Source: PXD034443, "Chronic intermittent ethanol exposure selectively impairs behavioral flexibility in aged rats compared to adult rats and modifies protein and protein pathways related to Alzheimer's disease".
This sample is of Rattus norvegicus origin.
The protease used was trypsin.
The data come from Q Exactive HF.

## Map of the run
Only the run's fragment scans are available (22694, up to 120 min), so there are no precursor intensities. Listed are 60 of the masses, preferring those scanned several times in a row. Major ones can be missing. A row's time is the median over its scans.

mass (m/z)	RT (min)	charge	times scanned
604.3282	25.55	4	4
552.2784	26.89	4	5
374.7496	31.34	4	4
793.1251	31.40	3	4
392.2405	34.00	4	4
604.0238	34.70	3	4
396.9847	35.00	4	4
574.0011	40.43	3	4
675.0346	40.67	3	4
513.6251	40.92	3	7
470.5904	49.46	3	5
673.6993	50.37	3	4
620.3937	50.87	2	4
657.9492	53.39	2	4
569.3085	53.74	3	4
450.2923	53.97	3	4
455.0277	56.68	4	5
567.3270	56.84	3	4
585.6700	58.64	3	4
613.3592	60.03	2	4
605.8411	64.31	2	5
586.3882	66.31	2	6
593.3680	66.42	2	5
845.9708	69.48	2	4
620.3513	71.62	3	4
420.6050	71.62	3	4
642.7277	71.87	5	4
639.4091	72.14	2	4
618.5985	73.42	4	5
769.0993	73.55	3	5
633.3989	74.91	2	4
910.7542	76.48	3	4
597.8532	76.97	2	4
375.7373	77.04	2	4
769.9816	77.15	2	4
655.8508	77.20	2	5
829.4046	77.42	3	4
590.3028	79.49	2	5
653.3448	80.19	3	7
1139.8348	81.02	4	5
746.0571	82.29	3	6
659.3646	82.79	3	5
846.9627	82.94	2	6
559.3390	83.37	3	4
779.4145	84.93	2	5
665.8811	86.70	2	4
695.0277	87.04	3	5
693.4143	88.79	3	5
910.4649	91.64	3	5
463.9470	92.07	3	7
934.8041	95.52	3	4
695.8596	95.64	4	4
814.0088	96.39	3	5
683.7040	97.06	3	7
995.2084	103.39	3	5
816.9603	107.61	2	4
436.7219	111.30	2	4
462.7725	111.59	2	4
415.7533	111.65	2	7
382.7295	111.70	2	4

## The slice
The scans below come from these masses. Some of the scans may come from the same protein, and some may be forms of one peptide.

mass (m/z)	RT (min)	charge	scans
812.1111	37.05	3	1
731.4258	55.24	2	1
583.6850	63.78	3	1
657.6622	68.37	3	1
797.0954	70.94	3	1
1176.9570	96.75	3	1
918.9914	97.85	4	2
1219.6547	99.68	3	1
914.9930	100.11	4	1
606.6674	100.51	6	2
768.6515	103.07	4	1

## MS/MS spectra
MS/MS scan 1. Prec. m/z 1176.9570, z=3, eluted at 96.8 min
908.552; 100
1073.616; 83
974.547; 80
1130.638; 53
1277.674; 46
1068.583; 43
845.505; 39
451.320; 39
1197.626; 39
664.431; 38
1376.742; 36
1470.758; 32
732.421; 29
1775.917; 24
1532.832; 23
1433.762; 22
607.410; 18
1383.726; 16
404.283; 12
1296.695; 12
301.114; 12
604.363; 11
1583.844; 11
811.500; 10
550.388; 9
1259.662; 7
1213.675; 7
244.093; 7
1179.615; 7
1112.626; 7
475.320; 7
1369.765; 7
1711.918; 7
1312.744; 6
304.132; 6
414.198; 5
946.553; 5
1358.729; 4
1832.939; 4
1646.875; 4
Assignments: {"y1 +K(+304.21)": 451.320, "y2 +V": 550.388, "y3 +G": 607.410, "y4 +G": 664.431, "y5 +F": 811.500, "y6 +P": 908.552, "y7 +C(+57.02)": 1068.583, "y8 +E": 1197.626, "y9 +V": 1296.695, "y10 +S": 1383.726, "y11 +S": 1470.758, "y12 +I": 1583.844, "b1 +(+304.21)-V": 404.283, "b2 +A": 475.320, "b3 +E": 604.363, "b4 +Q": 732.421, "b5 +L": 845.505, "b6 +E": 974.547, "b7 +V": 1073.616, "b8 +G": 1130.638, "b9 +M(+15.99)": 1277.674, "b10 +V": 1376.742, "b11 +G": 1433.762, "b12 +V": 1532.832, "b13 +N": 1646.875, "b14 +E": 1775.917, "b15 +G": 1832.939, "y8-18": 1179.615, "b8-18": 1112.626, "b9-64": 1213.675, "b9-18": 1259.662, "b10-64": 1312.744, "b10-18": 1358.729, "b11-64": 1369.765, "b14-64": 1711.918, "a6": 946.553, "int(NE)": 244.093, "int(NEG)": 301.114, "int(VGM(+15.99))": 304.132, "int(NEGL)": 414.198}
Proposed sequence: (+304.21)-VAEQLEVGM(+15.99)VGVNEGLISSVEC(+57.02)PFGGVK(+304.21)
Reliability: firm, 99%
Not ruled out: nothing close
Source protein: Succinate-semialdehyde dehydrogenase, mitochondrial (Aldh5a1, P51650)

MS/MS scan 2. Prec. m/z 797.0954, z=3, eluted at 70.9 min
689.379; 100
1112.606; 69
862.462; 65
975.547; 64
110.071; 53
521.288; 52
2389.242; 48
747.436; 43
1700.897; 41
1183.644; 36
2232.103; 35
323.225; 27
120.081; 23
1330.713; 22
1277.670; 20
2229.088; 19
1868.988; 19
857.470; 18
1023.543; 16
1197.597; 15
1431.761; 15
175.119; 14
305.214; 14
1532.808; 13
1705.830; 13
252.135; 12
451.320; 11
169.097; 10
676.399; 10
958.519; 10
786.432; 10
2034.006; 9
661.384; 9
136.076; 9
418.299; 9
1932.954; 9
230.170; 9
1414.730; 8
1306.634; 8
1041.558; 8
Assignments: {"y1 +R": 175.119, "y6": 676.399, "y7 +A": 747.436, "y8 +D": 862.462, "y9 +L": 975.547, "y10 +H": 1112.606, "y11 +A": 1183.644, "y12 +F": 1330.713, "y13 +T": 1431.761, "y14 +T": 1532.808, "y16 +PA": 1700.897, "y18 +PA": 1868.988, "b2 +(+304.21)-TD": 521.288, "b4 +PA": 689.379, "b5 +P": 786.432, "b6 +A": 857.470, "b7 +T": 958.519, "b10 +TFA": 1277.670, "b11 +H": 1414.730, "b8-18": 1041.558, "a4": 661.384, "int(PA)": 169.097, "immonium H": 110.071, "immonium F": 120.081, "whole tag": 305.214}
Proposed sequence: (+304.21)-TDPAPATTFAHLDATTVLSR
Reliability: firm, 99%
Not ruled out: nothing close
Source protein: ATP synthase F(1) complex catalytic subunit beta, mitochondrial (Atp5f1b, P10719)

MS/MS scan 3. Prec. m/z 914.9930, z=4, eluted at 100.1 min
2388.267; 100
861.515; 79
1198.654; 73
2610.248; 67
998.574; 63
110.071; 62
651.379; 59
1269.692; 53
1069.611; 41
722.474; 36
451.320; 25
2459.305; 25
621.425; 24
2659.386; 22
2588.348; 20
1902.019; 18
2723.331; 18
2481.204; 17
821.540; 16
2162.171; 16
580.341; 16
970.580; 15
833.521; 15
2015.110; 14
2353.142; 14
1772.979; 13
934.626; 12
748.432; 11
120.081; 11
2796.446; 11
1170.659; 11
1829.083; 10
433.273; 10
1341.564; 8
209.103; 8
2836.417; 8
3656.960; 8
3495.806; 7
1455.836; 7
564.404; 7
Assignments: {"y1 +K(+304.21)": 451.320, "y2 +I": 564.404, "y3 +G": 621.425, "y4 +T": 722.474, "y5 +V": 821.540, "y6 +L": 934.626, "y10": 1455.836, "y13 +MSV": 1772.979, "y14 +E": 1902.019, "y15 +I": 2015.110, "y16 +F": 2162.171, "y18 +PE": 2388.267, "y19 +A": 2459.305, "y20 +E": 2588.348, "y21 +A": 2659.386, "y22 +H": 2796.446, "b1 +(+304.21)-Q": 433.273, "b2 +F": 580.341, "b3 +A": 651.379, "b4 +P": 748.432, "b5 +I": 861.515, "b6 +H": 998.574, "b7 +A": 1069.611, "b8 +E": 1198.654, "b9 +A": 1269.692, "b18": 2353.142, "b19 +Q": 2481.204, "b20 +E": 2610.248, "b21 +I": 2723.331, "b22 +L": 2836.417, "a5": 833.521, "a6": 970.580, "a8": 1170.659, "precursor": 3656.960, "int(HA)": 209.103, "immonium H": 110.071, "immonium F": 120.081}
Proposed sequence: (+304.21)-QFAPIHAEAPEFIEMSVEQEILVTGIK(+304.21) with a sodium ion in place of a proton (+21.982 Da) (unlocalised)
Reliability: good, 90%
Not ruled out: nothing close
Source protein: ATP synthase F(1) complex catalytic subunit beta, mitochondrial (Atp5f1b, P10719)

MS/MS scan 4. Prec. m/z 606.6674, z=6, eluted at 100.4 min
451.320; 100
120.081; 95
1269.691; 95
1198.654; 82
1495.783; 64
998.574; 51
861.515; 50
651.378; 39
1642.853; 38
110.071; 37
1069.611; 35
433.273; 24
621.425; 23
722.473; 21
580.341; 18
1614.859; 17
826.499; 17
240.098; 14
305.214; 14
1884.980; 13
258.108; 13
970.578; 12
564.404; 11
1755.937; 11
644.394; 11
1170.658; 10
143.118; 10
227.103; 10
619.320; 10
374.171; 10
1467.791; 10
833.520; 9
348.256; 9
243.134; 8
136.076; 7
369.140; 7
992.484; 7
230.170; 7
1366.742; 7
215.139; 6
Compared with scan 3, the neutral mass is about 21.98 Da lighter. Shared peaks include that scan's b6, b7, b8, b9, y1, y2, y3 and y4.
Assignments: {"y1 +K(+304.21)": 451.320, "y2 +I": 564.404, "y3 +G": 621.425, "y4 +T": 722.473, "b1 +(+304.21)-Q": 433.273, "b2 +F": 580.341, "b3 +A": 651.378, "b5 +PI": 861.515, "b6 +H": 998.574, "b7 +A": 1069.611, "b8 +E": 1198.654, "b9 +A": 1269.691, "b10 +P": 1366.742, "b11 +E": 1495.783, "b12 +F": 1642.853, "b13 +I": 1755.937, "b14 +E": 1884.980, "y9-17(2+)": 644.394, "a5": 833.520, "a6": 970.578, "a8": 1170.658, "a11": 1467.791, "a12": 1614.859, "int(IE-28)": 215.139, "int(PE)": 227.103, "int(EQ-18)": 240.098, "int(IE)": 243.134, "int(EQ)": 258.108, "int(PEF)": 374.171, "int(PIHAEA)": 619.320, "immonium H": 110.071, "immonium F": 120.081, "whole tag": 305.214}
Proposed sequence: (+304.21)-QFAPIHAEAPEFIEMSVEQEILVTGIK(+304.21)
Reliability: firm, 99%
Not ruled out: nothing close
Source protein: ATP synthase F(1) complex catalytic subunit beta, mitochondrial (Atp5f1b, P10719)

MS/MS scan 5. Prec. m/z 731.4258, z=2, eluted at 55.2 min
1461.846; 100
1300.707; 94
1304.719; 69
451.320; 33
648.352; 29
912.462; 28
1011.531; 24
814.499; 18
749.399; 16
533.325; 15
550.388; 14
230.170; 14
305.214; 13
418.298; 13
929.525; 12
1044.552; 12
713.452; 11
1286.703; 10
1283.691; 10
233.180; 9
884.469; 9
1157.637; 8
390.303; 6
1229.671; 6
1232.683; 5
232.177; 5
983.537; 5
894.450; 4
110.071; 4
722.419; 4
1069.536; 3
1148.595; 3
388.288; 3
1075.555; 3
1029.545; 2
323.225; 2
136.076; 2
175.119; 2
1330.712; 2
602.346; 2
Assignments: {"y1 +K(+304.21)": 451.320, "y2 +V": 550.388, "y3 +Y": 713.452, "y4 +T": 814.499, "y5 +D": 929.525, "y6 +D": 1044.552, "b1 +(+304.21)-L": 418.298, "b2 +D": 533.325, "b3 +D": 648.352, "b4 +T": 749.399, "b5 +Y": 912.462, "b6 +V": 1011.531, "b5-18": 894.450, "a1": 390.303, "a5": 884.469, "a6": 983.537, "precursor-18(2+)": 722.419, "precursor": 1461.846, "immonium Y": 136.076, "whole tag": 305.214}
Proposed sequence: (+304.21)-LDDTYVK(+304.21)
Reliability: firm, 99%
Not ruled out: nothing close
Source protein: DnaJ homolog subfamily C member 7 (Dnajc7, A0A0G2K435)

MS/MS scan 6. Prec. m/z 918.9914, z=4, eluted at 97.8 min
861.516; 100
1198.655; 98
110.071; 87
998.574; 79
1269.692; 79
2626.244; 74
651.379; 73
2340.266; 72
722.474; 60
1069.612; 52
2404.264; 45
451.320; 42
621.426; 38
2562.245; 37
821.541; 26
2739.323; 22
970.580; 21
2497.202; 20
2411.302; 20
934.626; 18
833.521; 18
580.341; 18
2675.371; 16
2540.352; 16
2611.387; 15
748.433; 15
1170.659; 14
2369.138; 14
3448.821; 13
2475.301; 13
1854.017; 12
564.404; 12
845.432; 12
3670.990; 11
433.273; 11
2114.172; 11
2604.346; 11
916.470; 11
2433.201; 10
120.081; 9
Against scan 3, the neutral mass is about 15.99 Da heavier. Shared peaks include that scan's b8, b9, y1, y2, y3, y4, y5 and y6. Shifted by that mass: scan 3's b18 to 2369.138, b19 to 2497.202, b20 to 2626.244, b21 to 2739.323, y18 to 2404.264.
Assignments: {"y1 +K(+304.21)": 451.320, "y2 +I": 564.404, "y3 +G": 621.426, "y4 +T": 722.474, "y5 +V": 821.541, "y6 +L": 934.626, "y18": 2404.264, "y19 +A": 2475.301, "y20 +E": 2604.346, "y21 +A": 2675.371, "b1 +(+304.21)-Q": 433.273, "b2 +F": 580.341, "b3 +A": 651.379, "b4 +P": 748.433, "b5 +I": 861.516, "b6 +H": 998.574, "b7 +A": 1069.612, "b8 +E": 1198.655, "b9 +A": 1269.692, "b18": 2369.138, "b19 +Q": 2497.202, "b20 +E": 2626.244, "b21 +I": 2739.323, "y14-64": 1854.017, "y16-64": 2114.172, "y18-64": 2340.266, "y19-64": 2411.302, "y20-64": 2540.352, "y21-64": 2611.387, "b19-64": 2433.201, "b20-64": 2562.245, "a5": 833.521, "a6": 970.580, "a8": 1170.659, "immonium H": 110.071, "immonium F": 120.081}
Proposed sequence: (+304.21)-QFAPIHAEAPEFIEM(+15.99)SVEQEILVTGIK(+304.21) plus a sodium ion in place of a proton (+21.982 Da), site not determined
Reliability: fair, 75%
Not ruled out: (+304.21)-QFAPIHAEAP(+15.99)EFIEMSVEQEILVTGIK(+304.21) with a sodium ion in place of a proton (+21.982 Da) (unlocalised) (speculative, 15%)
Source protein: ATP synthase F(1) complex catalytic subunit beta, mitochondrial (Atp5f1b, P10719)

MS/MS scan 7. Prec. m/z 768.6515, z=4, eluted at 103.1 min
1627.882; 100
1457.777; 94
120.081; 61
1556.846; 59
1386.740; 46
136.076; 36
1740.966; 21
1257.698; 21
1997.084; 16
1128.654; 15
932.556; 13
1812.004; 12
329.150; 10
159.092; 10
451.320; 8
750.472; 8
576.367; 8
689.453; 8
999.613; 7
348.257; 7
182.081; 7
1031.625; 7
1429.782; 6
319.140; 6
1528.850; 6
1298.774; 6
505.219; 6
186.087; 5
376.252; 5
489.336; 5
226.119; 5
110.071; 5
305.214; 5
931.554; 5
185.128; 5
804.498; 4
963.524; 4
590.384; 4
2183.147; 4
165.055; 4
Assignments: {"y1 +Y": 182.081, "y2 +F": 329.150, "b3 +(+304.21)-FDK(+304.21)": 999.613, "b4 +E": 1128.654, "b5 +E": 1257.698, "b6 +E": 1386.740, "b7 +A": 1457.777, "b8 +V": 1556.846, "b9 +A": 1627.882, "b10 +I": 1740.966, "b11 +A": 1812.004, "b12(2+) +N": 963.524, "b13 +A": 1997.084, "b15 +AD": 2183.147, "a7": 1429.782, "a8": 1528.850, "int(AI)": 185.128, "int(AN)": 186.087, "immonium F": 120.081, "immonium Y": 136.076, "whole tag": 305.214}
Proposed sequence: (+304.21)-FDK(+304.21)EEEAVAIANAADVGLAGYFY
Reliability: firm, 99%
Not ruled out: nothing close
Source protein: Succinate-semialdehyde dehydrogenase, mitochondrial (Aldh5a1, P51650)

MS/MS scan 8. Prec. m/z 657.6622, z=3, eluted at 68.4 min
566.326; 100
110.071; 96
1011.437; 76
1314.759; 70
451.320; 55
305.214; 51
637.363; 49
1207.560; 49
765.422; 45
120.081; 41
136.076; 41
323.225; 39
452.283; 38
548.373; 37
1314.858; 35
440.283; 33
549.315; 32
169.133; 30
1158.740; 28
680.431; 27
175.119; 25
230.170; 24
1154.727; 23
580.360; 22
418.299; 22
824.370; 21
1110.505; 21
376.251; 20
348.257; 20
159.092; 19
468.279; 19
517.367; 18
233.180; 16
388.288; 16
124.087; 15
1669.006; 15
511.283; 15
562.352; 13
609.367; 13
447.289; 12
Assignments: {"y1 +R": 175.119, "y4 +FNI": 549.315, "y6 +C(+57.02)D": 824.370, "b1 +(+304.21)-F": 452.283, "b2 +N": 566.326, "b3 +A": 637.363, "b4 +Q": 765.422, "a3": 609.367, "immonium F": 120.081, "whole tag": 305.214}
Proposed sequence: (+304.21)-FNAQPVGEC(+57.02)DFNIR
Reliability: firm, 99%
Not ruled out: nothing close
Source protein: mRNA-capping enzyme (Rngtt, A6IIL7)

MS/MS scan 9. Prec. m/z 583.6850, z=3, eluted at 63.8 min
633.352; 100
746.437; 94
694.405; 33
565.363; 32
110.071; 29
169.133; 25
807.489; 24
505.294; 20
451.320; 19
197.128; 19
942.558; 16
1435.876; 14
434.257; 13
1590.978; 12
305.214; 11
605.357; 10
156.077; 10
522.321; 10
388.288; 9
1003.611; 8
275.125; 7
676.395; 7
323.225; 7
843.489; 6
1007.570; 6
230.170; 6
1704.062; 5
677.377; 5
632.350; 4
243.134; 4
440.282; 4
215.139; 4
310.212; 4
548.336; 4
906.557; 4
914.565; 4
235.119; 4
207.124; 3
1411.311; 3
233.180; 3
Assignments: {"y1 +K(+304.21)": 451.320, "y2 +N": 565.363, "y3 +E": 694.405, "y4 +I": 807.489, "y5 +V": 906.557, "y6 +P": 1003.611, "b1 +(+304.21)-E": 434.257, "b2 +A": 505.294, "b3 +Q": 633.352, "b4 +L": 746.437, "b5 +P": 843.489, "b6 +V": 942.558, "y2-17": 548.336, "y3-18": 676.395, "y3-17": 677.377, "a3": 605.357, "a6": 914.565, "int(PV-28)": 169.133, "int(PV)": 197.128, "int(IE-28)": 215.139, "int(IE)": 243.134, "int(LPV)": 310.212, "whole tag": 305.214}
Proposed sequence: (+304.21)-EAQLPVIENK(+304.21)
Reliability: firm, 99%
Not ruled out: nothing close
Source protein: Plasminogen (Plg, A0ABK0LPF3)

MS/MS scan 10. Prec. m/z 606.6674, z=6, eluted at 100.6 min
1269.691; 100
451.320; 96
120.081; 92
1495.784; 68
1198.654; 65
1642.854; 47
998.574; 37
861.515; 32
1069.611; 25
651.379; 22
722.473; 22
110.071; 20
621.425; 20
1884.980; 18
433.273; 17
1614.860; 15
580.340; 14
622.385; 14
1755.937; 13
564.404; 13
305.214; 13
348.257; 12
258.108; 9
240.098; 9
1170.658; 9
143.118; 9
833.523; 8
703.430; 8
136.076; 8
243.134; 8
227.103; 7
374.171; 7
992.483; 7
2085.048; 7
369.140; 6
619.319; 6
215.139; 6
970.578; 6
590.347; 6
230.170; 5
The same precursor as scan 4 and at about the same time. Shared peaks include scan 4's b11, b12, b13, b14, y1, y2, y3 and y4.
Assignments: {"y1 +K(+304.21)": 451.320, "y2 +I": 564.404, "y3 +G": 621.425, "y4 +T": 722.473, "b1 +(+304.21)-Q": 433.273, "b2 +F": 580.340, "b3 +A": 651.379, "b5 +PI": 861.515, "b6 +H": 998.574, "b7 +A": 1069.611, "b8 +E": 1198.654, "b9 +A": 1269.691, "b11 +PE": 1495.784, "b12 +F": 1642.854, "b13 +I": 1755.937, "b14 +E": 1884.980, "b16-18": 2085.048, "a5": 833.523, "a6": 970.578, "a8": 1170.658, "a12": 1614.860, "int(IE-28)": 215.139, "int(PE)": 227.103, "int(EQ-18)": 240.098, "int(IE)": 243.134, "int(EQ)": 258.108, "int(PEF)": 374.171, "int(PIHAEA)": 619.319, "immonium H": 110.071, "immonium F": 120.081, "whole tag": 305.214}
Proposed sequence: (+304.21)-QFAPIHAEAPEFIEMSVEQEILVTGIK(+304.21)
Reliability: firm, 99%
Not ruled out: nothing close
Source protein: ATP synthase F(1) complex catalytic subunit beta, mitochondrial (Atp5f1b, P10719)

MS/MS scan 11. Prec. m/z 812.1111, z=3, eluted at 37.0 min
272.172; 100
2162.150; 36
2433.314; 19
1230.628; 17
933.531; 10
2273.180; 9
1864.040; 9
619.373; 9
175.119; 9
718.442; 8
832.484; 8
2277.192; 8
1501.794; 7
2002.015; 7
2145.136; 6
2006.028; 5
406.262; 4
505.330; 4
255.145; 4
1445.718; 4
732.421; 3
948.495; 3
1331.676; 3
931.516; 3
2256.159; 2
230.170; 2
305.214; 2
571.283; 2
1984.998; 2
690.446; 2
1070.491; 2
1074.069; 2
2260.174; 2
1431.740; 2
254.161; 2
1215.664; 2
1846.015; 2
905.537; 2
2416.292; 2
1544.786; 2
Assignments: {"y1 +R": 175.119, "y2 +P": 272.172, "y5 +PSD": 571.283, "y11": 1501.794, "b1 +(+304.21)-T": 406.262, "b2 +V": 505.330, "b3 +N": 619.373, "b4 +V": 718.442, "b5 +N": 832.484, "b6 +T": 933.531, "b9 +PGQ": 1215.664, "b11 +SE": 1431.740, "b12 +K(+304.21)": 1864.040, "y2-18": 254.161, "y2-17": 255.145, "b12-18": 1846.015, "b15-18": 2145.136, "a4": 690.446, "a6": 905.537, "int(K(+304.21)PSD)": 732.421, "int(PGQSEK(+304.21))": 931.516, "whole tag": 305.214}
Proposed sequence: (+304.21)-TVNVNTPGQSEK(+304.21)PSDPR
Reliability: firm, 99%
Not ruled out: nothing close
Source protein: Zinc finger CCCH-type containing 4 (Zc3h4, A0A8I6G746)

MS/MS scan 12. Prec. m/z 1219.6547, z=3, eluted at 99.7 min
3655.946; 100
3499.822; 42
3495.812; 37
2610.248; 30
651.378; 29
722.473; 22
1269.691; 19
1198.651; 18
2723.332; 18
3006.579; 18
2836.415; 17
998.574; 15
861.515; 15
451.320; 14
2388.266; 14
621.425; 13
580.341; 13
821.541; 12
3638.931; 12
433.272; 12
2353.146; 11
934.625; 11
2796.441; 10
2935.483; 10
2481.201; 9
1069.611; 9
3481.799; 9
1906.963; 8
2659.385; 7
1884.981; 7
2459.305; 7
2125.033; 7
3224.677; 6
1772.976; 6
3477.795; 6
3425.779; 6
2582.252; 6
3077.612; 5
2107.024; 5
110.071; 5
The same neutral mass as scan 3, at another charge and at about the same time. Recurring here: scan 3's y4, y5, y6, y13, y18, y19, y21 and y22.
Assignments: {"y1 +K(+304.21)": 451.320, "y3 +GI": 621.425, "y4 +T": 722.473, "y5 +V": 821.541, "y6 +L": 934.625, "y13": 1772.976, "y18": 2388.266, "y19 +A": 2459.305, "y21 +AE": 2659.385, "y22 +H": 2796.441, "y24 +PI": 3006.579, "y25 +A": 3077.612, "y26 +F": 3224.677, "b1 +(+304.21)-Q": 433.272, "b2 +F": 580.341, "b3 +A": 651.378, "b5 +PI": 861.515, "b6 +H": 998.574, "b7 +A": 1069.611, "b8 +E": 1198.651, "b9 +A": 1269.691, "b14": 1884.981, "b18": 2353.146, "b19 +Q": 2481.201, "b20 +E": 2610.248, "b21 +I": 2723.332, "b22 +L": 2836.415, "b23 +V": 2935.483, "a20": 2582.252, "immonium H": 110.071}
Proposed sequence: (+304.21)-QFAPIHAEAPEFIEMSVEQEILVTGIK(+304.21), carrying a sodium ion in place of a proton (+21.982 Da) at an undetermined site
Reliability: good, 90%
Not ruled out: nothing close
Source protein: ATP synthase F(1) complex catalytic subunit beta, mitochondrial (Atp5f1b, P10719)

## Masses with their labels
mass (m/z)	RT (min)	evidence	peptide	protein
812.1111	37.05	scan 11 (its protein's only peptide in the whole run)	(+304.21)-TVNVNTPGQSEK(+304.21)PSDPR	Zc3h4 (rests on one peptide)
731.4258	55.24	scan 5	(+304.21)-LDDTYVK(+304.21)	Dnajc7
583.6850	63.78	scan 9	(+304.21)-EAQLPVIENK(+304.21)	Plg
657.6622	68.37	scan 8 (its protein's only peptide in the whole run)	(+304.21)-FNAQPVGEC(+57.02)DFNIR	Rngtt (rests on one peptide)
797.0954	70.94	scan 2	(+304.21)-TDPAPATTFAHLDATTVLSR	Atp5f1b
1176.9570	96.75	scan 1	(+304.21)-VAEQLEVGM(+15.99)VGVNEGLISSVEC(+57.02)PFGGVK(+304.21)	Aldh5a1
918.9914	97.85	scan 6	(+304.21)-QFAPIHAEAPEFIEM(+15.99)SVEQEILVTGIK(+304.21), carrying a sodium ion in place of a proton (+21.982 Da) at an undetermined site (site uncertain)	Atp5f1b
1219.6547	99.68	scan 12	(+304.21)-QFAPIHAEAPEFIEMSVEQEILVTGIK(+304.21) plus a sodium ion in place of a proton (+21.982 Da), site not determined	Atp5f1b
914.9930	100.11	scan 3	(+304.21)-QFAPIHAEAPEFIEMSVEQEILVTGIK(+304.21) + a sodium ion in place of a proton (+21.982 Da) (site open)	Atp5f1b
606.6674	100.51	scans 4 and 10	(+304.21)-QFAPIHAEAPEFIEMSVEQEILVTGIK(+304.21)	Atp5f1b
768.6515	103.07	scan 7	(+304.21)-FDK(+304.21)EEEAVAIANAADVGLAGYFY	Aldh5a1

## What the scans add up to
- Scans 1 and 7: 2 peptides of Succinate-semialdehyde dehydrogenase, mitochondrial (Aldh5a1, P51650). These scans cover residues 437-459 and 469-496 of its 523 residues.
- Scans 2, 3, 4, 6, 10 and 12: 2 peptides of ATP synthase F(1) complex catalytic subunit beta, mitochondrial (Atp5f1b, P10719). These scans cover residues 162-188 and 368-387 of its 529 residues.